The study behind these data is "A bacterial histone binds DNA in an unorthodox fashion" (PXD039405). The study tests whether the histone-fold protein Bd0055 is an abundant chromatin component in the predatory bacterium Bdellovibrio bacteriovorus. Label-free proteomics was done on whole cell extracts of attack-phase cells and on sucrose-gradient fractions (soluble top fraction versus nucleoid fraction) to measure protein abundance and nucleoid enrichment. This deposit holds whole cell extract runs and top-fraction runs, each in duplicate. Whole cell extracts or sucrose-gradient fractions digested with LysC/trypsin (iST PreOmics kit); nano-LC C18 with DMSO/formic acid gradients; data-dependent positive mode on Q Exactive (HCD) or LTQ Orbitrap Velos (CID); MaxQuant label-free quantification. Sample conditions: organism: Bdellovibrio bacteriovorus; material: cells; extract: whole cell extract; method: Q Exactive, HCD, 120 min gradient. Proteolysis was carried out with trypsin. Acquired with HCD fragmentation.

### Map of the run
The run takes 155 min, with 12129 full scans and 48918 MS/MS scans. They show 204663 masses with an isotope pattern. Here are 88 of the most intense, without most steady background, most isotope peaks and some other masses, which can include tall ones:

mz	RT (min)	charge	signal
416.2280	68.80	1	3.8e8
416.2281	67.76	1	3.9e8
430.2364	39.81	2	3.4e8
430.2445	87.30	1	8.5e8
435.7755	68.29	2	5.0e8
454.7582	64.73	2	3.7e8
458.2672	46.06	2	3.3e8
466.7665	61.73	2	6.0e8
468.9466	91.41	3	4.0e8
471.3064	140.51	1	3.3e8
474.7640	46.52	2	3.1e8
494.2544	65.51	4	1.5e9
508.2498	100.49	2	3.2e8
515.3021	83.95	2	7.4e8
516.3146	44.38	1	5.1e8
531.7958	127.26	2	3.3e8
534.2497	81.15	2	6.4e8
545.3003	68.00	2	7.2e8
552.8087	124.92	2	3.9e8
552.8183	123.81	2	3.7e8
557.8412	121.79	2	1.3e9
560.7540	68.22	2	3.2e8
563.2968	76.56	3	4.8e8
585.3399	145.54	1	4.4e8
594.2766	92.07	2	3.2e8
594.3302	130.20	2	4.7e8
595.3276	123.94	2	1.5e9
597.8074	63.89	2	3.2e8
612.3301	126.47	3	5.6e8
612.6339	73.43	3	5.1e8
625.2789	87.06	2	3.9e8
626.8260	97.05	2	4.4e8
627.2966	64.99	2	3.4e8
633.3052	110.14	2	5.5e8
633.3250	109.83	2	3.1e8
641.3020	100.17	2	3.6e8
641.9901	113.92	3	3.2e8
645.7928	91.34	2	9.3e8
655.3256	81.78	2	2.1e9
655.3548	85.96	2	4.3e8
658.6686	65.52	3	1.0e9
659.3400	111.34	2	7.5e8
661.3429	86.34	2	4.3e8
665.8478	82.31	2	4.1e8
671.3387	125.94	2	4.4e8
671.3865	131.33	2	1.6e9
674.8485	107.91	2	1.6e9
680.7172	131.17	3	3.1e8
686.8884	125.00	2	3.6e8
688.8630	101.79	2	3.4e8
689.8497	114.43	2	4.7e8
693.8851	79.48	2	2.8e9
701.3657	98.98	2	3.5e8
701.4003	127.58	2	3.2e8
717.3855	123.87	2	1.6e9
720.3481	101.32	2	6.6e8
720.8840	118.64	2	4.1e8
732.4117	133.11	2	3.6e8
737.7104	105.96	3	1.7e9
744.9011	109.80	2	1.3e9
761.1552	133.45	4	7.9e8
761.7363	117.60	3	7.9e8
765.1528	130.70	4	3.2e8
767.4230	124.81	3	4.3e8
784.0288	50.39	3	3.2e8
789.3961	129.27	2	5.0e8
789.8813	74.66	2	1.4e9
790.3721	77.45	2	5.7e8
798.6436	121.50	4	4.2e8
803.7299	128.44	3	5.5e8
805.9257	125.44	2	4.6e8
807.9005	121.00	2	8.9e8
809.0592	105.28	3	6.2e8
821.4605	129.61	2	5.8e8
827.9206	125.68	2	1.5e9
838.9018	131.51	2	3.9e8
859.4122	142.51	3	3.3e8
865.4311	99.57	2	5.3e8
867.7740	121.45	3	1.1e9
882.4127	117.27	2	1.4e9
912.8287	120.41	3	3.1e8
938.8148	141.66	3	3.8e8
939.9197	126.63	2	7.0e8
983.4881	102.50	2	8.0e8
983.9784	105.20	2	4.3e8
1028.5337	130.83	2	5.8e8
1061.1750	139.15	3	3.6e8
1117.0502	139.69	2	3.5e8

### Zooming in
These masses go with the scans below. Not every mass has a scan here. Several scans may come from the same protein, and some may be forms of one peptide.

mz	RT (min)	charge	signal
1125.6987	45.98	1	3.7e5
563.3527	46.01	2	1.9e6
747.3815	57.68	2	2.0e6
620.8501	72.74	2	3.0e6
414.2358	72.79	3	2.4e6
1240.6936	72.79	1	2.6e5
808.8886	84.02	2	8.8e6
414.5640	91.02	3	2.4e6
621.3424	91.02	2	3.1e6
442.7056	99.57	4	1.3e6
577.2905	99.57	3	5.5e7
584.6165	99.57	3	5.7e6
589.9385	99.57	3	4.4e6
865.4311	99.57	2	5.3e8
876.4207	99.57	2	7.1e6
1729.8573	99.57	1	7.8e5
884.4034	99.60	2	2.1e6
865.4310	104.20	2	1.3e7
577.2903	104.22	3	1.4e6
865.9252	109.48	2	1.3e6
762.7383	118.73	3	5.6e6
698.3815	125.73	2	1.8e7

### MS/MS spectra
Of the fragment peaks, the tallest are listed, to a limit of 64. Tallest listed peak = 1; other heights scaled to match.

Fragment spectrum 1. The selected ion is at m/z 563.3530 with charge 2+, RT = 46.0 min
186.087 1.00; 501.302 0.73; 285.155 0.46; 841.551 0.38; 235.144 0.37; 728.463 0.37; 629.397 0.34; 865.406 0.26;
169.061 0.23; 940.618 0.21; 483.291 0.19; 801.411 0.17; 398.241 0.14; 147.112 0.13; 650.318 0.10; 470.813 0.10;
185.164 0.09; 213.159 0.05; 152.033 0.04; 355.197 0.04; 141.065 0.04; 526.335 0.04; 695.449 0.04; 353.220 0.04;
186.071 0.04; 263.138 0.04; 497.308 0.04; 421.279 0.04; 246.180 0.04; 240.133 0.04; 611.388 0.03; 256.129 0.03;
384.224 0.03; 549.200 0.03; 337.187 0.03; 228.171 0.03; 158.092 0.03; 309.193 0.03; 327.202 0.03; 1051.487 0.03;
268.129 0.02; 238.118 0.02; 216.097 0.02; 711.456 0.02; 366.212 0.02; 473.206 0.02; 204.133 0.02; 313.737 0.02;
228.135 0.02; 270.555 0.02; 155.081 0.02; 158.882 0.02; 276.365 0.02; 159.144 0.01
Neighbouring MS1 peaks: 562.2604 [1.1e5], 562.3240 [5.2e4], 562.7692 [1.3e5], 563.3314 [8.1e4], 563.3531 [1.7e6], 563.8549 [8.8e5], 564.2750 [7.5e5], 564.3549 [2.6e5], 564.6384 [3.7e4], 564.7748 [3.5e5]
Sequence: GQVLVKPGTVK
Match probability: 99%
Source protein: Elongation factor Tu (tuf, Q6MJ00)
Peak labels:
186.087 1.00 [b(2)]; 501.302 0.73 [y(5)]; 285.155 0.46 [b(3)]; 841.551 0.38 [y(8)]; 235.144 0.37 [unknown]; 728.463 0.37 [y(7)]; 629.397 0.34 [y(6)]; 865.406 0.26 [unknown];
169.061 0.23 [b(2)-NH3]; 940.618 0.21 [y(9)]; 483.291 0.19 [y(5)-H2O]; 801.411 0.17 [unknown]; 398.241 0.14 [b(4)]; 147.112 0.13 [y(1)]; 650.318 0.10 [unknown]; 470.813 0.10 [y(9)²⁺];
185.164 0.09 [VL-CO internal]; 213.159 0.05 [VL internal]; 152.033 0.04 [unknown]; 355.197 0.04 [PGTV internal]; 141.065 0.04 [unknown]; 526.335 0.04 [y(10)-NH3²⁺]; 695.449 0.04 [unknown]; 353.220 0.04 [b(7)-NH3²⁺];
186.071 0.04 [unknown]; 263.138 0.04 [unknown]; 497.308 0.04 [b(5)]; 421.279 0.04 [y(8)²⁺]; 246.180 0.04 [y(2)]; 240.133 0.04 [unknown]; 611.388 0.03 [y(6)-H2O]; 256.129 0.03 [PGT internal];
384.224 0.03 [KPGT internal]; 549.200 0.03 [unknown]; 337.187 0.03 [unknown]; 228.171 0.03 [y(2)-H2O]; 158.092 0.03 [a(2)]; 309.193 0.03 [unknown]; 327.202 0.03 [unknown]; 1051.487 0.03 [unknown];
268.129 0.02 [b(3)-NH3]; 238.118 0.02 [PGT-H2O internal]; 216.097 0.02 [unknown]; 711.456 0.02 [unknown]; 366.212 0.02 [unknown]; 473.206 0.02 [unknown]; 204.133 0.02 [unknown]; 313.737 0.02 [unknown];
228.135 0.02 [QV internal]; 270.555 0.02 [unknown]; 155.081 0.02 [PG internal]; 158.882 0.02 [unknown]; 276.365 0.02 [unknown]; 159.144 0.01 [unknown]

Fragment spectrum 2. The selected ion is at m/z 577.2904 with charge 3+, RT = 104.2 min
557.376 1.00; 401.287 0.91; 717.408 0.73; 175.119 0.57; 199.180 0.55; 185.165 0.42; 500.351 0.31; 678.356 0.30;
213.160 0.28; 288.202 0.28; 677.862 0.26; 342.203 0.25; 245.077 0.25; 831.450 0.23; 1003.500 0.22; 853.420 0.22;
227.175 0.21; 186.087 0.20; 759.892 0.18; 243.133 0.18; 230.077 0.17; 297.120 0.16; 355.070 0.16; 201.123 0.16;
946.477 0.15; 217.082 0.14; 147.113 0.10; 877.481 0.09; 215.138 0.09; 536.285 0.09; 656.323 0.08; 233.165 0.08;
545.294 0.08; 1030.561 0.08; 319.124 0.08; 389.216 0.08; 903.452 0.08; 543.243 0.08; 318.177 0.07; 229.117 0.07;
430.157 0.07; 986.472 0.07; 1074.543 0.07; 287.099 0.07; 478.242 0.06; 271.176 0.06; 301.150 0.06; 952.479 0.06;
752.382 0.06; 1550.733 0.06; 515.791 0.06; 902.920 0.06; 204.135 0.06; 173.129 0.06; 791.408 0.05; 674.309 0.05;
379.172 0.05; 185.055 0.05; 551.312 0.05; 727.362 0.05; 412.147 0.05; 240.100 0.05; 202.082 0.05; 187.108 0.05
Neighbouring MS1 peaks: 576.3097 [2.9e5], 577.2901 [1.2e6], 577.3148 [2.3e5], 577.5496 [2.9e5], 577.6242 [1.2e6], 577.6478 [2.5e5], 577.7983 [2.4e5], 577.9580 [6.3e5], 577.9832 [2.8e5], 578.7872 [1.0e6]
Sequence: LLDEGQAGDNC[Carbamidomethyl]GVLLR
Match probability: 99%
Source protein: Elongation factor Tu (tuf, Q6MJ00)
Peak labels:
557.376 1.00 [y(5)]; 401.287 0.91 [y(3)]; 717.408 0.73 [y(6)]; 175.119 0.57 [y(1)]; 199.180 0.55 [a(2)]; 185.165 0.42 [VL-CO internal]; 500.351 0.31 [y(4)]; 678.356 0.30 [unknown];
213.160 0.28 [VL internal]; 288.202 0.28 [y(2)]; 677.862 0.26 [unknown]; 342.203 0.25 [b(3)]; 245.077 0.25 [DE internal]; 831.450 0.23 [y(7)]; 1003.500 0.22 [y(9)]; 853.420 0.22 [unknown];
227.175 0.21 [b(2)]; 186.087 0.20 [GQ internal]; 759.892 0.18 [unknown]; 243.133 0.18 [unknown]; 230.077 0.17 [DN internal]; 297.120 0.16 [unknown]; 355.070 0.16 [unknown]; 201.123 0.16 [LD-CO internal];
946.477 0.15 [y(8)]; 217.082 0.14 [DE-CO internal]; 147.113 0.10 [unknown]; 877.481 0.09 [unknown]; 215.138 0.09 [unknown]; 536.285 0.09 [unknown]; 656.323 0.08 [b(6)]; 233.165 0.08 [unknown];
545.294 0.08 [unknown]; 1030.561 0.08 [unknown]; 319.124 0.08 [unknown]; 389.216 0.08 [unknown]; 903.452 0.08 [unknown]; 543.243 0.08 [unknown]; 318.177 0.07 [unknown]; 229.117 0.07 [LD internal];
430.157 0.07 [DEGQ internal]; 986.472 0.07 [y(9)-NH3]; 1074.543 0.07 [y(10)]; 287.099 0.07 [GDN internal]; 478.242 0.06 [unknown]; 271.176 0.06 [y(2)-NH3]; 301.150 0.06 [unknown]; 952.479 0.06 [unknown];
752.382 0.06 [unknown]; 1550.733 0.06 [unknown]; 515.791 0.06 [unknown]; 902.920 0.06 [unknown]; 204.135 0.06 [unknown]; 173.129 0.06 [unknown]; 791.408 0.05 [unknown]; 674.309 0.05 [unknown];
379.172 0.05 [unknown]; 185.055 0.05 [unknown]; 551.312 0.05 [unknown]; 727.362 0.05 [b(7)]; 412.147 0.05 [unknown]; 240.100 0.05 [unknown]; 202.082 0.05 [DN-CO internal]; 187.108 0.05 [unknown]

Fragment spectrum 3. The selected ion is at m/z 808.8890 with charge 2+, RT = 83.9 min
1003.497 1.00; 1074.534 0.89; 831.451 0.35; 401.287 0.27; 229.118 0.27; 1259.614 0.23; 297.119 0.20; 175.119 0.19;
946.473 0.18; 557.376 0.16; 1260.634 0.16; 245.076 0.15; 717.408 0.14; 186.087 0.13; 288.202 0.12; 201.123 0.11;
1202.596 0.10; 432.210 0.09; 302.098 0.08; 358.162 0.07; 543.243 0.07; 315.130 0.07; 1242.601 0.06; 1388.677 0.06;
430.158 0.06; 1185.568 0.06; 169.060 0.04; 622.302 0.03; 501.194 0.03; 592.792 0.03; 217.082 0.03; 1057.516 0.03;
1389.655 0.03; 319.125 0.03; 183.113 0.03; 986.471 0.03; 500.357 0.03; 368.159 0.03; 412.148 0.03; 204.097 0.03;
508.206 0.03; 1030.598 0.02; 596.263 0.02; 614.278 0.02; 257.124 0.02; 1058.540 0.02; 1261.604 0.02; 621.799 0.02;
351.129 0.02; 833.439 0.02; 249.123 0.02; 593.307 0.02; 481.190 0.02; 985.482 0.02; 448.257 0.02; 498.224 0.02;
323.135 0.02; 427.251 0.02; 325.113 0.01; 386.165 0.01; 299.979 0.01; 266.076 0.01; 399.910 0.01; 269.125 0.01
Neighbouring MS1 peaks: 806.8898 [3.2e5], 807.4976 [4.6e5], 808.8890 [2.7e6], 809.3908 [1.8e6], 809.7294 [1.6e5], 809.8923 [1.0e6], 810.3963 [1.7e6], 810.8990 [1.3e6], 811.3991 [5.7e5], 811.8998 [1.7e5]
Against scan 2, the neutral mass is about 113.09 Da lighter. The peaks in common include scan 2's y(3), y(4), y(5), y(6), y(7), y(8), y(9) and y(10). Moved by the same mass: that scan's b(3) to 229.118 (b(2) here), b(6) to 543.243 (b(5) here), b(7) to 614.278 (b(6) here).
Sequence: LDEGQAGDNC[Carbamidomethyl]GVLLR
Match probability: 99%
Source protein: Elongation factor Tu (tuf, Q6MJ00)
Peak labels:
1003.497 1.00 [y(9)]; 1074.534 0.89 [y(10)]; 831.451 0.35 [y(7)]; 401.287 0.27 [y(3)]; 229.118 0.27 [b(2)]; 1259.614 0.23 [y(12)]; 297.119 0.20 [EGQ-H2O internal]; 175.119 0.19 [y(1)];
946.473 0.18 [y(8)]; 557.376 0.16 [y(5)]; 1260.634 0.16 [unknown]; 245.076 0.15 [DE internal]; 717.408 0.14 [y(6)]; 186.087 0.13 [GQ internal]; 288.202 0.12 [y(2)]; 201.123 0.11 [a(2)];
1202.596 0.10 [y(11)]; 432.210 0.09 [unknown]; 302.098 0.08 [DEG internal]; 358.162 0.07 [b(3)]; 543.243 0.07 [b(5)]; 315.130 0.07 [EGQ internal]; 1242.601 0.06 [y(12)-NH3]; 1388.677 0.06 [unknown];
430.158 0.06 [DEGQ internal]; 1185.568 0.06 [y(11)-NH3]; 169.060 0.04 [unknown]; 622.302 0.03 [unknown]; 501.194 0.03 [unknown]; 592.792 0.03 [y(11)-H2O²⁺]; 217.082 0.03 [DE-CO internal]; 1057.516 0.03 [y(10)-NH3];
1389.655 0.03 [unknown]; 319.125 0.03 [unknown]; 183.113 0.03 [unknown]; 986.471 0.03 [y(9)-NH3]; 500.357 0.03 [y(4)]; 368.159 0.03 [unknown]; 412.148 0.03 [unknown]; 204.097 0.03 [unknown];
508.206 0.03 [unknown]; 1030.598 0.02 [unknown]; 596.263 0.02 [b(6)-H2O]; 614.278 0.02 [b(6)]; 257.124 0.02 [GQA internal]; 1058.540 0.02 [unknown]; 1261.604 0.02 [unknown]; 621.799 0.02 [y(12)-NH3²⁺];
351.129 0.02 [unknown]; 833.439 0.02 [unknown]; 249.123 0.02 [unknown]; 593.307 0.02 [unknown]; 481.190 0.02 [unknown]; 985.482 0.02 [y(9)-H2O]; 448.257 0.02 [unknown]; 498.224 0.02 [unknown];
323.135 0.02 [unknown]; 427.251 0.02 [unknown]; 325.113 0.01 [unknown]; 386.165 0.01 [EGQA internal]; 299.979 0.01 [unknown]; 266.076 0.01 [unknown]; 399.910 0.01 [unknown]; 269.125 0.01 [unknown]

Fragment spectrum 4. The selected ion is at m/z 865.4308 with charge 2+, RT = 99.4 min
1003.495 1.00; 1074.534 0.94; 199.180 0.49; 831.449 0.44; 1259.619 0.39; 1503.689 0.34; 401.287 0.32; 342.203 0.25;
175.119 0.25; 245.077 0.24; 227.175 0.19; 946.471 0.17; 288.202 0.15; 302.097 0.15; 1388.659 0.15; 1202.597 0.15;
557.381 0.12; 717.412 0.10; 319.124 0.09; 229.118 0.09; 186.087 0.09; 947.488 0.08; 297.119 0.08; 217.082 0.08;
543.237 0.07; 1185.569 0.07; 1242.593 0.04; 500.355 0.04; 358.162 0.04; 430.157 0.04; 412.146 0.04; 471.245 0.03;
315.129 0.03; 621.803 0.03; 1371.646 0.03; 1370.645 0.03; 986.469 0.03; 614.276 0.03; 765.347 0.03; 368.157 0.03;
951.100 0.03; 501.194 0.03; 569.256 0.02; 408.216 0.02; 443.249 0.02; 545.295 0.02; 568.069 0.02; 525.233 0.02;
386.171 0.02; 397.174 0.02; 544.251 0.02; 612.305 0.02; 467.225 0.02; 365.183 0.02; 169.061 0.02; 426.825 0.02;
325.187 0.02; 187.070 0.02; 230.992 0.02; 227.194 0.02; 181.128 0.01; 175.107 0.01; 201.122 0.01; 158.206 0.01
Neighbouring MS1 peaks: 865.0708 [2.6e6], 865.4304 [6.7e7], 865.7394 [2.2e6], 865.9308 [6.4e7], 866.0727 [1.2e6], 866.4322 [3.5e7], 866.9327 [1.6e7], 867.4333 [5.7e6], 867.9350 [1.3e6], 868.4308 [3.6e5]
The same neutral mass as scan 2, in a different charge state, but 5 min earlier. Shared peaks include that scan's y(3), y(4), y(5), y(6), y(7), y(8), y(9) and y(10).
Sequence: LLDEGQAGDNC[Carbamidomethyl]GVLLR
Match probability: 99%
Source protein: Elongation factor Tu (tuf, Q6MJ00)
Peak labels:
1003.495 1.00 [y(9)]; 1074.534 0.94 [y(10)]; 199.180 0.49 [a(2)]; 831.449 0.44 [y(7)]; 1259.619 0.39 [y(12)]; 1503.689 0.34 [y(14)]; 401.287 0.32 [y(3)]; 342.203 0.25 [b(3)];
175.119 0.25 [y(1)]; 245.077 0.24 [DE internal]; 227.175 0.19 [b(2)]; 946.471 0.17 [y(8)]; 288.202 0.15 [y(2)]; 302.097 0.15 [DEG internal]; 1388.659 0.15 [y(13)]; 1202.597 0.15 [y(11)];
557.381 0.12 [y(5)]; 717.412 0.10 [y(6)]; 319.124 0.09 [unknown]; 229.118 0.09 [LD internal]; 186.087 0.09 [GQ internal]; 947.488 0.08 [unknown]; 297.119 0.08 [EGQ-H2O internal]; 217.082 0.08 [DE-CO internal];
543.237 0.07 [unknown]; 1185.569 0.07 [y(11)-NH3]; 1242.593 0.04 [y(12)-NH3]; 500.355 0.04 [y(4)]; 358.162 0.04 [LDE internal]; 430.157 0.04 [DEGQ internal]; 412.146 0.04 [unknown]; 471.245 0.03 [b(4)];
315.129 0.03 [EGQ internal]; 621.803 0.03 [y(12)-NH3²⁺]; 1371.646 0.03 [y(13)-NH3]; 1370.645 0.03 [y(13)-H2O]; 986.469 0.03 [y(9)-NH3]; 614.276 0.03 [unknown]; 765.347 0.03 [unknown]; 368.157 0.03 [unknown];
951.100 0.03 [unknown]; 501.194 0.03 [unknown]; 569.256 0.02 [unknown]; 408.216 0.02 [unknown]; 443.249 0.02 [a(4)]; 545.295 0.02 [unknown]; 568.069 0.02 [unknown]; 525.233 0.02 [unknown];
386.171 0.02 [unknown]; 397.174 0.02 [unknown]; 544.251 0.02 [unknown]; 612.305 0.02 [unknown]; 467.225 0.02 [unknown]; 365.183 0.02 [unknown]; 169.061 0.02 [EG-H2O internal]; 426.825 0.02 [unknown];
325.187 0.02 [unknown]; 187.070 0.02 [EG internal]; 230.992 0.02 [unknown]; 227.194 0.02 [unknown]; 181.128 0.01 [unknown]; 175.107 0.01 [unknown]; 201.122 0.01 [LD-CO internal]; 158.206 0.01 [unknown]

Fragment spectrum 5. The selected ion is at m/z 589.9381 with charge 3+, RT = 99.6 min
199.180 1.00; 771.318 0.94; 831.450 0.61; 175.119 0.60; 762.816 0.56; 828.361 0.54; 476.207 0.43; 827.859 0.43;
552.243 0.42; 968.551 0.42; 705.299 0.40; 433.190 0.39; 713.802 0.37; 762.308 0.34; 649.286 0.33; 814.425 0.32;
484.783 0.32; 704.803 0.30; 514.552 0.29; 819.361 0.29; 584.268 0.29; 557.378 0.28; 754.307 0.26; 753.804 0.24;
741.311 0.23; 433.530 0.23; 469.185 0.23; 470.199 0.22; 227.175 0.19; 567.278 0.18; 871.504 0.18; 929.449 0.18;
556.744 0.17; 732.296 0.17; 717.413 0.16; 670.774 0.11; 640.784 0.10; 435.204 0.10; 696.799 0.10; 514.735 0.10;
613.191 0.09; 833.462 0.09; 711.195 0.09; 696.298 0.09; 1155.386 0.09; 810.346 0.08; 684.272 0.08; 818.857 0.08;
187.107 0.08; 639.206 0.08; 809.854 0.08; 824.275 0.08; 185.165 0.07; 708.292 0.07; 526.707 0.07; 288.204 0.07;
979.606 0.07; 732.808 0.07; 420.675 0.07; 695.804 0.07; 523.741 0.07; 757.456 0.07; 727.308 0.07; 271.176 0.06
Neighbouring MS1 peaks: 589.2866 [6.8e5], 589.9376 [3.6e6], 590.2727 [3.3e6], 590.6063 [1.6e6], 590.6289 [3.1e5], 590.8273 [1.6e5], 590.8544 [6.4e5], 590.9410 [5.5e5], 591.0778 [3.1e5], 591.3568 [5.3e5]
Relative to scan 2, this peptide measures about 37.94 Da heavier. Recurring here: that scan's b(2), y(1), y(2), y(5), y(6) and y(7).
Sequence: LLDEGQAGDNC[Carbamidomethyl]GVLLR and a calcium ion in place of two protons (+37.947 Da), position not fixed by the fragments
Match probability: 90%
Source protein: Elongation factor Tu (tuf, Q6MJ00)
Peak labels:
199.180 1.00 [a(2)]; 771.318 0.94 [y(14)²⁺]; 831.450 0.61 [y(7)]; 175.119 0.60 [y(1)]; 762.816 0.56 [y(14)-NH3²⁺]; 828.361 0.54 [y(15)²⁺+i]; 476.207 0.43 [y(13)³⁺]; 827.859 0.43 [y(15)²⁺];
552.243 0.42 [y(15)³⁺]; 968.551 0.42 [unknown]; 705.299 0.40 [y(13)-NH3²⁺]; 433.190 0.39 [unknown]; 713.802 0.37 [y(13)²⁺]; 762.308 0.34 [y(14)-H2O²⁺]; 649.286 0.33 [y(12)²⁺]; 814.425 0.32 [y(7)-NH3];
484.783 0.32 [unknown]; 704.803 0.30 [y(13)-H2O²⁺]; 514.552 0.29 [y(14)³⁺]; 819.361 0.29 [unknown]; 584.268 0.29 [prec-NH3³⁺]; 557.378 0.28 [y(5)]; 754.307 0.26 [unknown]; 753.804 0.24 [unknown];
741.311 0.23 [unknown]; 433.530 0.23 [unknown]; 469.185 0.23 [unknown]; 470.199 0.22 [unknown]; 227.175 0.19 [b(2)]; 567.278 0.18 [unknown]; 871.504 0.18 [unknown]; 929.449 0.18 [unknown];
556.744 0.17 [y(10)²⁺]; 732.296 0.17 [unknown]; 717.413 0.16 [y(6)]; 670.774 0.11 [unknown]; 640.784 0.10 [unknown]; 435.204 0.10 [unknown]; 696.799 0.10 [unknown]; 514.735 0.10 [unknown];
613.191 0.09 [unknown]; 833.462 0.09 [unknown]; 711.195 0.09 [unknown]; 696.298 0.09 [unknown]; 1155.386 0.09 [unknown]; 810.346 0.08 [unknown]; 684.272 0.08 [unknown]; 818.857 0.08 [y(15)-H2O²⁺];
187.107 0.08 [unknown]; 639.206 0.08 [unknown]; 809.854 0.08 [unknown]; 824.275 0.08 [unknown]; 185.165 0.07 [unknown]; 708.292 0.07 [unknown]; 526.707 0.07 [unknown]; 288.204 0.07 [y(2)];
979.606 0.07 [unknown]; 732.808 0.07 [unknown]; 420.675 0.07 [unknown]; 695.804 0.07 [unknown]; 523.741 0.07 [unknown]; 757.456 0.07 [unknown]; 727.308 0.07 [unknown]; 271.176 0.06 [y(2)-NH3]

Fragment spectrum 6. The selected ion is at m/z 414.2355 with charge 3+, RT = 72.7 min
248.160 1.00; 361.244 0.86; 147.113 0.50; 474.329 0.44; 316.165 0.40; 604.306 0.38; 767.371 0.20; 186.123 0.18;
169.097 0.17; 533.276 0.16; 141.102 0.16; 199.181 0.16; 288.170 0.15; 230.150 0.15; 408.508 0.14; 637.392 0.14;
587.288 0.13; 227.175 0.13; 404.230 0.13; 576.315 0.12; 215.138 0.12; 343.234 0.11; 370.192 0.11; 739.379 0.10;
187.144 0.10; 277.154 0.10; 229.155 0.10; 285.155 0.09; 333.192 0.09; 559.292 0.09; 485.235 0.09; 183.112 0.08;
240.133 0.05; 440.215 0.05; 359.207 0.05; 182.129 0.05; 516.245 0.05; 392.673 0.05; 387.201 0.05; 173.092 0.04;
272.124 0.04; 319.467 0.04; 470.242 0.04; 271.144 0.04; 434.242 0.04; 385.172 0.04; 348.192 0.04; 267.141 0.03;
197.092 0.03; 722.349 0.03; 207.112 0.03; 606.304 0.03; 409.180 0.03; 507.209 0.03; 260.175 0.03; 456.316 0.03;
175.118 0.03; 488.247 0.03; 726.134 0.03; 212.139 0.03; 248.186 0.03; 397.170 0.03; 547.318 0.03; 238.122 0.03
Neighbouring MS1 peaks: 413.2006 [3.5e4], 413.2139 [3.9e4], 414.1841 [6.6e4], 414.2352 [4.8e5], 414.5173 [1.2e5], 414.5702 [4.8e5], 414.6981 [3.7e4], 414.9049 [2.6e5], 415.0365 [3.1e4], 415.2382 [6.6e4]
Sequence: FK[Carbamidomethyl]AEAYILTK
Match probability: 90%
Source protein: Elongation factor Tu (tuf, Q6MJ00)
Peak labels:
248.160 1.00 [y(2)]; 361.244 0.86 [y(3)]; 147.113 0.50 [y(1)]; 474.329 0.44 [y(4)]; 316.165 0.40 [b(2)-NH3]; 604.306 0.38 [b(5)]; 767.371 0.20 [b(6)]; 186.123 0.18 [unknown];
169.097 0.17 [unknown]; 533.276 0.16 [b(4)]; 141.102 0.16 [unknown]; 199.181 0.16 [IL-CO internal]; 288.170 0.15 [unknown]; 230.150 0.15 [y(2)-H2O]; 408.508 0.14 [unknown]; 637.392 0.14 [y(5)];
587.288 0.13 [b(5)-NH3]; 227.175 0.13 [IL internal]; 404.230 0.13 [b(3)]; 576.315 0.12 [a(5)]; 215.138 0.12 [LT internal]; 343.234 0.11 [y(3)-H2O]; 370.192 0.11 [unknown]; 739.379 0.10 [a(6)];
187.144 0.10 [LT-CO internal]; 277.154 0.10 [YI internal]; 229.155 0.10 [y(4)-NH3²⁺]; 285.155 0.09 [unknown]; 333.192 0.09 [b(2)]; 559.292 0.09 [unknown]; 485.235 0.09 [unknown]; 183.112 0.08 [unknown];
240.133 0.05 [unknown]; 440.215 0.05 [unknown]; 359.207 0.05 [unknown]; 182.129 0.05 [unknown]; 516.245 0.05 [b(4)-NH3]; 392.673 0.05 [unknown]; 387.201 0.05 [b(3)-NH3]; 173.092 0.04 [unknown];
272.124 0.04 [AEA internal]; 319.467 0.04 [unknown]; 470.242 0.04 [unknown]; 271.144 0.04 [unknown]; 434.242 0.04 [unknown]; 385.172 0.04 [unknown]; 348.192 0.04 [AYI internal]; 267.141 0.03 [b(4)²⁺];
197.092 0.03 [unknown]; 722.349 0.03 [unknown]; 207.112 0.03 [unknown]; 606.304 0.03 [unknown]; 409.180 0.03 [unknown]; 507.209 0.03 [unknown]; 260.175 0.03 [unknown]; 456.316 0.03 [y(4)-H2O];
175.118 0.03 [unknown]; 488.247 0.03 [unknown]; 726.134 0.03 [unknown]; 212.139 0.03 [unknown]; 248.186 0.03 [unknown]; 397.170 0.03 [unknown]; 547.318 0.03 [y(9)²⁺]; 238.122 0.03 [unknown]

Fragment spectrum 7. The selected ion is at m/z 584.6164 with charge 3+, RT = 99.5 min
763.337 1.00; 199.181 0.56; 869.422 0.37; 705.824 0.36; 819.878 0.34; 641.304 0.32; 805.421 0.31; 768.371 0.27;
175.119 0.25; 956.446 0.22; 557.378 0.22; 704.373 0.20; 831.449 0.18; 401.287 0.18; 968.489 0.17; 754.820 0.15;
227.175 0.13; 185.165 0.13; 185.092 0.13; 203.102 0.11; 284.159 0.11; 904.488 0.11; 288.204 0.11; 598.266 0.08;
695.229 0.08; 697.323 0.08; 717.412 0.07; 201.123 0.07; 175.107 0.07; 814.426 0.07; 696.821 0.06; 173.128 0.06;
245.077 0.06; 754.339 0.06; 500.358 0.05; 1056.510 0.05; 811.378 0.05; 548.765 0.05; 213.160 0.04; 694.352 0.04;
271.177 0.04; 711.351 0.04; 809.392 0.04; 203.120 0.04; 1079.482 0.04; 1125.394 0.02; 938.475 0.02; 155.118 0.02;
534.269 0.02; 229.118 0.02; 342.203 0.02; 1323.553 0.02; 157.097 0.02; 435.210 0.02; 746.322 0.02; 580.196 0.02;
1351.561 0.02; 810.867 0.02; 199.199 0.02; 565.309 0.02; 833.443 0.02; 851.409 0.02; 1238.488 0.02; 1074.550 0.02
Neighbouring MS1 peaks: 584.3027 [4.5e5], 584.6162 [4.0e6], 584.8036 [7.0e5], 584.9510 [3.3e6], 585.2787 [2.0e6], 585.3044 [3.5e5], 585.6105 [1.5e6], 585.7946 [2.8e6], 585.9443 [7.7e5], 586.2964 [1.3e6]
Against scan 2, the neutral mass is about 21.98 Da heavier. The peaks in common include that scan's b(3), y(1), y(2), y(3), y(4), y(5), y(6) and y(7).
Sequence: LLDEGQAGDNC[Carbamidomethyl]GVLLR with a sodium ion in place of a proton (+21.982 Da); the site is not settled
Match probability: 90%
Source protein: Elongation factor Tu (tuf, Q6MJ00)
Peak labels:
763.337 1.00 [y(14)²⁺]; 199.181 0.56 [a(2)]; 869.422 0.37 [unknown]; 705.824 0.36 [y(13)²⁺]; 819.878 0.34 [y(15)²⁺]; 641.304 0.32 [y(12)²⁺]; 805.421 0.31 [unknown]; 768.371 0.27 [unknown];
175.119 0.25 [y(1)]; 956.446 0.22 [unknown]; 557.378 0.22 [y(5)]; 704.373 0.20 [unknown]; 831.449 0.18 [y(7)]; 401.287 0.18 [y(3)]; 968.489 0.17 [unknown]; 754.820 0.15 [y(14)-NH3²⁺];
227.175 0.13 [b(2)]; 185.165 0.13 [VL-CO internal]; 185.092 0.13 [unknown]; 203.102 0.11 [unknown]; 284.159 0.11 [unknown]; 904.488 0.11 [unknown]; 288.204 0.11 [y(2)]; 598.266 0.08 [unknown];
695.229 0.08 [unknown]; 697.323 0.08 [y(13)-H2O²⁺+i]; 717.412 0.07 [y(6)]; 201.123 0.07 [LD-CO internal]; 175.107 0.07 [unknown]; 814.426 0.07 [y(7)-NH3]; 696.821 0.06 [y(13)-H2O²⁺]; 173.128 0.06 [unknown];
245.077 0.06 [DE internal]; 754.339 0.06 [y(14)-H2O²⁺]; 500.358 0.05 [y(4)]; 1056.510 0.05 [unknown]; 811.378 0.05 [unknown]; 548.765 0.05 [y(10)²⁺]; 213.160 0.04 [VL internal]; 694.352 0.04 [unknown];
271.177 0.04 [y(2)-NH3]; 711.351 0.04 [unknown]; 809.392 0.04 [unknown]; 203.120 0.04 [unknown]; 1079.482 0.04 [y(10)-NH3]; 1125.394 0.02 [unknown]; 938.475 0.02 [unknown]; 155.118 0.02 [unknown];
534.269 0.02 [unknown]; 229.118 0.02 [LD internal]; 342.203 0.02 [b(3)]; 1323.553 0.02 [unknown]; 157.097 0.02 [GV internal]; 435.210 0.02 [unknown]; 746.322 0.02 [unknown]; 580.196 0.02 [unknown];
1351.561 0.02 [b(13)]; 810.867 0.02 [y(15)-H2O²⁺]; 199.199 0.02 [unknown]; 565.309 0.02 [unknown]; 833.443 0.02 [unknown]; 851.409 0.02 [unknown]; 1238.488 0.02 [unknown]; 1074.550 0.02 [unknown]

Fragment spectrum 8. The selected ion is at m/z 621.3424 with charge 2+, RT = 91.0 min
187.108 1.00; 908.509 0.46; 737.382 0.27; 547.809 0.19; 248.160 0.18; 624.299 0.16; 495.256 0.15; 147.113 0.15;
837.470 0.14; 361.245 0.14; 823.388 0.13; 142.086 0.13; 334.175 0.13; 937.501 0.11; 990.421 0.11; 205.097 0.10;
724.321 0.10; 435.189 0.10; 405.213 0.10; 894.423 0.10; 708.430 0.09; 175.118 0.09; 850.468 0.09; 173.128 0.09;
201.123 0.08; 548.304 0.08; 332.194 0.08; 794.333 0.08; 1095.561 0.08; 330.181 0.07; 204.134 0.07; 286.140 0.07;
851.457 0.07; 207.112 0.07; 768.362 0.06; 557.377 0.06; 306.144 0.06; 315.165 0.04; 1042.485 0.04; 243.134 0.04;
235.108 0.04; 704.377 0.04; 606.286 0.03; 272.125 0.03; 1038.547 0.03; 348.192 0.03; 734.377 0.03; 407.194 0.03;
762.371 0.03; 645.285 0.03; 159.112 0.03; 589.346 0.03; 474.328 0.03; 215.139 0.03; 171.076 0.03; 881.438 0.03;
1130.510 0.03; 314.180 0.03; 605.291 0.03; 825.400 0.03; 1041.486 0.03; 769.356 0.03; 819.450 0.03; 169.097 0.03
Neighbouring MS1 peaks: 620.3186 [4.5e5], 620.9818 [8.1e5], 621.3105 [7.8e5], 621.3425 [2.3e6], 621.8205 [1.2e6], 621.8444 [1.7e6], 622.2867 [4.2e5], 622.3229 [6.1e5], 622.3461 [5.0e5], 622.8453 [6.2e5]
Against scan 6, the neutral mass is about 0.99 Da heavier. The peaks in common include that scan's y(1), y(2), y(3) and y(4). Shifted by that mass, divided by the ion's charge: that scan's b(2) to 334.175, b(3) to 405.213, b(5) to 605.291, b(6) to 768.362, y(9)²⁺ to 547.809.
Sequence: FK[Carboxymethyl]AEAYILTK
Match probability: 75%
Source protein: Elongation factor Tu (tuf, Q6MJ00), if the peptide is right
Peak labels:
187.108 1.00 [unknown]; 908.509 0.46 [y(8)]; 737.382 0.27 [unknown]; 547.809 0.19 [y(9)²⁺]; 248.160 0.18 [y(2)]; 624.299 0.16 [unknown]; 495.256 0.15 [unknown]; 147.113 0.15 [y(1)];
837.470 0.14 [y(7)]; 361.245 0.14 [y(3)]; 823.388 0.13 [unknown]; 142.086 0.13 [unknown]; 334.175 0.13 [b(2)]; 937.501 0.11 [unknown]; 990.421 0.11 [unknown]; 205.097 0.10 [unknown];
724.321 0.10 [unknown]; 435.189 0.10 [AEAY internal]; 405.213 0.10 [b(3)]; 894.423 0.10 [unknown]; 708.430 0.09 [y(6)]; 175.118 0.09 [unknown]; 850.468 0.09 [unknown]; 173.128 0.09 [unknown];
201.123 0.08 [unknown]; 548.304 0.08 [unknown]; 332.194 0.08 [unknown]; 794.333 0.08 [unknown]; 1095.561 0.08 [b(9)]; 330.181 0.07 [unknown]; 204.134 0.07 [unknown]; 286.140 0.07 [unknown];
851.457 0.07 [unknown]; 207.112 0.07 [unknown]; 768.362 0.06 [b(6)]; 557.377 0.06 [unknown]; 306.144 0.06 [unknown]; 315.165 0.04 [unknown]; 1042.485 0.04 [unknown]; 243.134 0.04 [unknown];
235.108 0.04 [unknown]; 704.377 0.04 [unknown]; 606.286 0.03 [unknown]; 272.125 0.03 [AEA internal]; 1038.547 0.03 [unknown]; 348.192 0.03 [AYI internal]; 734.377 0.03 [unknown]; 407.194 0.03 [unknown];
762.371 0.03 [unknown]; 645.285 0.03 [unknown]; 159.112 0.03 [unknown]; 589.346 0.03 [unknown]; 474.328 0.03 [y(4)]; 215.139 0.03 [unknown]; 171.076 0.03 [unknown]; 881.438 0.03 [b(7)];
1130.510 0.03 [unknown]; 314.180 0.03 [unknown]; 605.291 0.03 [b(5)]; 825.400 0.03 [unknown]; 1041.486 0.03 [unknown]; 769.356 0.03 [unknown]; 819.450 0.03 [unknown]; 169.097 0.03 [unknown]

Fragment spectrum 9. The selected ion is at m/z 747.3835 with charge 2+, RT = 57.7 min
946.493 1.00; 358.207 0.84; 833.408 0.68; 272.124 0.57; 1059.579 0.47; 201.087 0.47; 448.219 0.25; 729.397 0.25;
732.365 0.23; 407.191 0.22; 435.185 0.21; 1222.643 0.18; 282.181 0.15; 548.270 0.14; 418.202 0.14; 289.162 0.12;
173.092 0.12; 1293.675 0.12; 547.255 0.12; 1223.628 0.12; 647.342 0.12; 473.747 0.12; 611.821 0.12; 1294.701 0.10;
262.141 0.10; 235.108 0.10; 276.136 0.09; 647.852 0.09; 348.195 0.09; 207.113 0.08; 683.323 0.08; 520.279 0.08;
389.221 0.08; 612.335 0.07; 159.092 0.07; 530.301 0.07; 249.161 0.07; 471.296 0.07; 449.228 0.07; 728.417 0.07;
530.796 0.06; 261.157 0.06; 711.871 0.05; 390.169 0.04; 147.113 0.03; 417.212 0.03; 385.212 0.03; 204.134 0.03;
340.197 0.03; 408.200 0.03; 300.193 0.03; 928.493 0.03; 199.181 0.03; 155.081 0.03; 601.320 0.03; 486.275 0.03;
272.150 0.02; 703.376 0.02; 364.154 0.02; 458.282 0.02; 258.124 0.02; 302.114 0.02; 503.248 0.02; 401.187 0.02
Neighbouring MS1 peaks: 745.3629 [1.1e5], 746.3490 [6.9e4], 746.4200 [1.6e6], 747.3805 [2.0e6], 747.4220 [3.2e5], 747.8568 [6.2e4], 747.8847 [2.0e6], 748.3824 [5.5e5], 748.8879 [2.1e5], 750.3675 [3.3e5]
Sequence: AEAYILTK[Carbamidomethyl]EEGGR
Match probability: 75%
Source protein: Elongation factor Tu (tuf, Q6MJ00), if the peptide is right
Peak labels:
946.493 1.00 [y(8)]; 358.207 0.84 [unknown]; 833.408 0.68 [y(7)]; 272.124 0.57 [b(3)]; 1059.579 0.47 [y(9)]; 201.087 0.47 [b(2)]; 448.219 0.25 [unknown]; 729.397 0.25 [unknown];
732.365 0.23 [y(6)]; 407.191 0.22 [a(4)]; 435.185 0.21 [b(4)]; 1222.643 0.18 [y(10)]; 282.181 0.15 [unknown]; 548.270 0.14 [b(5)]; 418.202 0.14 [y(4)]; 289.162 0.12 [y(3)];
173.092 0.12 [a(2)]; 1293.675 0.12 [y(11)]; 547.255 0.12 [unknown]; 1223.628 0.12 [unknown]; 647.342 0.12 [y(11)²⁺]; 473.747 0.12 [y(8)²⁺]; 611.821 0.12 [y(10)²⁺]; 1294.701 0.10 [unknown];
262.141 0.10 [unknown]; 235.108 0.10 [AY internal]; 276.136 0.09 [unknown]; 647.852 0.09 [unknown]; 348.195 0.09 [unknown]; 207.113 0.08 [AY-CO internal]; 683.323 0.08 [unknown]; 520.279 0.08 [a(5)];
389.221 0.08 [unknown]; 612.335 0.07 [unknown]; 159.092 0.07 [unknown]; 530.301 0.07 [unknown]; 249.161 0.07 [unknown]; 471.296 0.07 [unknown]; 449.228 0.07 [unknown]; 728.417 0.07 [unknown];
530.796 0.06 [unknown]; 261.157 0.06 [unknown]; 711.871 0.05 [y(12)²⁺]; 390.169 0.04 [unknown]; 147.113 0.03 [unknown]; 417.212 0.03 [y(7)²⁺]; 385.212 0.03 [unknown]; 204.134 0.03 [unknown];
340.197 0.03 [unknown]; 408.200 0.03 [y(7)-H2O²⁺]; 300.193 0.03 [unknown]; 928.493 0.03 [y(8)-H2O]; 199.181 0.03 [unknown]; 155.081 0.03 [unknown]; 601.320 0.03 [unknown]; 486.275 0.03 [unknown];
272.150 0.02 [unknown]; 703.376 0.02 [unknown]; 364.154 0.02 [unknown]; 458.282 0.02 [unknown]; 258.124 0.02 [unknown]; 302.114 0.02 [unknown]; 503.248 0.02 [unknown]; 401.187 0.02 [unknown]

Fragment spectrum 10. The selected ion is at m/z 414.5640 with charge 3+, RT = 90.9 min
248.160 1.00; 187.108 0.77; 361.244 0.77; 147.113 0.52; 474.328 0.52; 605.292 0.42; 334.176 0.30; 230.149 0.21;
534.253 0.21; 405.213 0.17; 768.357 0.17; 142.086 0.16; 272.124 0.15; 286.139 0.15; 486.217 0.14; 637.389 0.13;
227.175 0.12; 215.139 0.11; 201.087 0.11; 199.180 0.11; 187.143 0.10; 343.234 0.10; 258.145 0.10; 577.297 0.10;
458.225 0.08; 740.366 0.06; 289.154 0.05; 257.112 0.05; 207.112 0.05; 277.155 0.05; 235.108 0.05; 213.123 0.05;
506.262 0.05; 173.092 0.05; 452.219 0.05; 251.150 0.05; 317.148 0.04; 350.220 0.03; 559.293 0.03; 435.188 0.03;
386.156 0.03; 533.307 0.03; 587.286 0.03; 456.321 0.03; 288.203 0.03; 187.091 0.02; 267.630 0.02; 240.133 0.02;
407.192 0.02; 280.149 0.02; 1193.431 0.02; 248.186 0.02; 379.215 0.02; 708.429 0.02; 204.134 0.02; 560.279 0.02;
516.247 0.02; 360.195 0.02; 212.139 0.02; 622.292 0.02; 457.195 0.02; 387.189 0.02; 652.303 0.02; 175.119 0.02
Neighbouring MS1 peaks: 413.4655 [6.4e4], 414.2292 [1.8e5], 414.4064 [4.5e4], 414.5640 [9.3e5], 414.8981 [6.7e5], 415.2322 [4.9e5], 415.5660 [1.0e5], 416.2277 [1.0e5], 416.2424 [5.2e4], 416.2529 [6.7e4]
Relative to scan 6, this peptide measures about 0.99 Da heavier. Recurring here: that scan's y(1), y(2), y(3), y(4) and y(5). Moved by the same mass, divided by the ion's charge: scan 6's b(2) to 334.176, b(3) to 405.213, b(4) to 534.253, b(4)²⁺ to 267.630, b(5) to 605.292.
Sequence: FK[Carboxymethyl]AEAYILTK
Match probability: 70%
Source protein: Elongation factor Tu (tuf, Q6MJ00), if the peptide is right
Peak labels:
248.160 1.00 [y(2)]; 187.108 0.77 [unknown]; 361.244 0.77 [y(3)]; 147.113 0.52 [y(1)]; 474.328 0.52 [y(4)]; 605.292 0.42 [b(5)]; 334.176 0.30 [b(2)]; 230.149 0.21 [y(2)-H2O];
534.253 0.21 [b(4)]; 405.213 0.17 [b(3)]; 768.357 0.17 [b(6)]; 142.086 0.16 [unknown]; 272.124 0.15 [AEA internal]; 286.139 0.15 [unknown]; 486.217 0.14 [unknown]; 637.389 0.13 [y(5)];
227.175 0.12 [IL internal]; 215.139 0.11 [LT internal]; 201.087 0.11 [AE internal]; 199.180 0.11 [IL-CO internal]; 187.143 0.10 [LT-CO internal]; 343.234 0.10 [y(3)-H2O]; 258.145 0.10 [K[Carboxymethyl]A internal]; 577.297 0.10 [a(5)];
458.225 0.08 [K[Carboxymethyl]AEA internal]; 740.366 0.06 [unknown]; 289.154 0.05 [unknown]; 257.112 0.05 [unknown]; 207.112 0.05 [AY-CO internal]; 277.155 0.05 [YI internal]; 235.108 0.05 [AY internal]; 213.123 0.05 [unknown];
506.262 0.05 [a(4)]; 173.092 0.05 [AE-CO internal]; 452.219 0.05 [unknown]; 251.150 0.05 [unknown]; 317.148 0.04 [b(2)-NH3]; 350.220 0.03 [unknown]; 559.293 0.03 [unknown]; 435.188 0.03 [AEAY internal];
386.156 0.03 [unknown]; 533.307 0.03 [unknown]; 587.286 0.03 [b(5)-H2O]; 456.321 0.03 [y(4)-H2O]; 288.203 0.03 [unknown]; 187.091 0.02 [unknown]; 267.630 0.02 [b(4)²⁺]; 240.133 0.02 [unknown];
407.192 0.02 [unknown]; 280.149 0.02 [unknown]; 1193.431 0.02 [unknown]; 248.186 0.02 [unknown]; 379.215 0.02 [unknown]; 708.429 0.02 [y(6)]; 204.134 0.02 [unknown]; 560.279 0.02 [unknown];
516.247 0.02 [b(4)-H2O]; 360.195 0.02 [unknown]; 212.139 0.02 [unknown]; 622.292 0.02 [unknown]; 457.195 0.02 [unknown]; 387.189 0.02 [K[Carboxymethyl]AE internal]; 652.303 0.02 [unknown]; 175.119 0.02 [unknown]

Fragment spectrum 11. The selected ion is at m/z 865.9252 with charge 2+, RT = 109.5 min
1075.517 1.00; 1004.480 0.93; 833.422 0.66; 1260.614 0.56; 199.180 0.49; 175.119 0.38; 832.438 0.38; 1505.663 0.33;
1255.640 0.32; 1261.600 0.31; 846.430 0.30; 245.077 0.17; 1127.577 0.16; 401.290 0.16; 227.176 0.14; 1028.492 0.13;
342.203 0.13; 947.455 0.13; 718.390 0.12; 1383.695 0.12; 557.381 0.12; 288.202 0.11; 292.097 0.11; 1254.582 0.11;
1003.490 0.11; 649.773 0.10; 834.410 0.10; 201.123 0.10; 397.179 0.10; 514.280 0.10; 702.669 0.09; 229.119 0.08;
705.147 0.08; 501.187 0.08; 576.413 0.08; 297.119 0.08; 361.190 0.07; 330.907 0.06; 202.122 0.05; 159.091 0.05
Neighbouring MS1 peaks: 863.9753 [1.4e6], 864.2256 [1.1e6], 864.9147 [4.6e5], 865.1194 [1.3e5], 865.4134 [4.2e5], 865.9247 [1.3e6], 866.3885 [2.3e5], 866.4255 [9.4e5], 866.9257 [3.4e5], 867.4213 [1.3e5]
Against scan 2, this peptide measures about 0.99 Da heavier. Shared peaks include that scan's b(2), b(3), y(1), y(2), y(3) and y(5). Moved by the same mass: scan 2's y(7) to 832.438, y(8) to 947.455, y(9) to 1004.480, y(10) to 1075.517.
Sequence: LLDEGQAGDN[Deamidated]C[Carbamidomethyl]GVLLR
Match probability: 90%
Source protein: Elongation factor Tu (tuf, Q6MJ00)
Peak labels:
1075.517 1.00 [y(10)]; 1004.480 0.93 [y(9)]; 833.422 0.66 [unknown]; 1260.614 0.56 [y(12)]; 199.180 0.49 [a(2)]; 175.119 0.38 [y(1)]; 832.438 0.38 [y(7)]; 1505.663 0.33 [unknown];
1255.640 0.32 [unknown]; 1261.600 0.31 [unknown]; 846.430 0.30 [unknown]; 245.077 0.17 [DE internal]; 1127.577 0.16 [unknown]; 401.290 0.16 [y(3)]; 227.176 0.14 [b(2)]; 1028.492 0.13 [unknown];
342.203 0.13 [b(3)]; 947.455 0.13 [y(8)]; 718.390 0.12 [unknown]; 1383.695 0.12 [unknown]; 557.381 0.12 [y(5)]; 288.202 0.11 [y(2)]; 292.097 0.11 [unknown]; 1254.582 0.11 [unknown];
1003.490 0.11 [unknown]; 649.773 0.10 [unknown]; 834.410 0.10 [unknown]; 201.123 0.10 [LD-CO internal]; 397.179 0.10 [unknown]; 514.280 0.10 [unknown]; 702.669 0.09 [unknown]; 229.119 0.08 [LD internal];
705.147 0.08 [unknown]; 501.187 0.08 [unknown]; 576.413 0.08 [unknown]; 297.119 0.08 [unknown]; 361.190 0.07 [unknown]; 330.907 0.06 [unknown]; 202.122 0.05 [unknown]; 159.091 0.05 [unknown]

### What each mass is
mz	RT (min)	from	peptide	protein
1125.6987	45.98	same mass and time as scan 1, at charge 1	GQVLVKPGTVK	tuf
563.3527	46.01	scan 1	GQVLVKPGTVK	tuf
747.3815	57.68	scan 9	AEAYILTK[Carbamidomethyl]EEGGR (uncertain)	tuf, if the peptide is right
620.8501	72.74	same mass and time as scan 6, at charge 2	FK[Carbamidomethyl]AEAYILTK	tuf
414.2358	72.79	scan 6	FK[Carbamidomethyl]AEAYILTK	tuf
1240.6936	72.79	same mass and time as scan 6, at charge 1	FK[Carbamidomethyl]AEAYILTK	tuf
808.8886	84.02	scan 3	LDEGQAGDNC[Carbamidomethyl]GVLLR	tuf
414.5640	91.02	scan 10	FK[Carboxymethyl]AEAYILTK (uncertain)	tuf, if the peptide is right
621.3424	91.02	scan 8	FK[Carboxymethyl]AEAYILTK (uncertain)	tuf, if the peptide is right
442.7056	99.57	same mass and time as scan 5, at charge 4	LLDEGQAGDNC[Carbamidomethyl]GVLLR and a calcium ion in place of two protons (+37.947 Da), position not fixed by the fragments	tuf
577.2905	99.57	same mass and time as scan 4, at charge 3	LLDEGQAGDNC[Carbamidomethyl]GVLLR	tuf
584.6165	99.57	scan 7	LLDEGQAGDNC[Carbamidomethyl]GVLLR, carrying a sodium ion in place of a proton (+21.982 Da) at an undetermined site	tuf
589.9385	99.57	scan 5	LLDEGQAGDNC[Carbamidomethyl]GVLLR with a calcium ion in place of two protons (+37.947 Da) (unlocalised)	tuf
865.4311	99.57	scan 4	LLDEGQAGDNC[Carbamidomethyl]GVLLR	tuf
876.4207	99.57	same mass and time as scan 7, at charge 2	LLDEGQAGDNC[Carbamidomethyl]GVLLR with a sodium ion in place of a proton (+21.982 Da) (unlocalised)	tuf
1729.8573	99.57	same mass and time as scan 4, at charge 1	LLDEGQAGDNC[Carbamidomethyl]GVLLR	tuf
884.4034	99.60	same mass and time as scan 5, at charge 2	LLDEGQAGDNC[Carbamidomethyl]GVLLR, carrying a calcium ion in place of two protons (+37.947 Da) at an undetermined site	tuf
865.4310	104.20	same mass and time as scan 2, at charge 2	LLDEGQAGDNC[Carbamidomethyl]GVLLR	tuf
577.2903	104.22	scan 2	LLDEGQAGDNC[Carbamidomethyl]GVLLR	tuf
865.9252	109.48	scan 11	LLDEGQAGDN[Deamidated]C[Carbamidomethyl]GVLLR	tuf
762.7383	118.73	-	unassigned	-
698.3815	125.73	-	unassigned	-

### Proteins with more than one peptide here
- Scans 1, 2, 3, 4, 5, 6, 7 and 11: 4 peptides of Elongation factor Tu (tuf, Q6MJ00). These scans cover residues 267-282, 292-302 and 307-316 of its 396 residues. Scans 8, 9 and 10 may belong here too.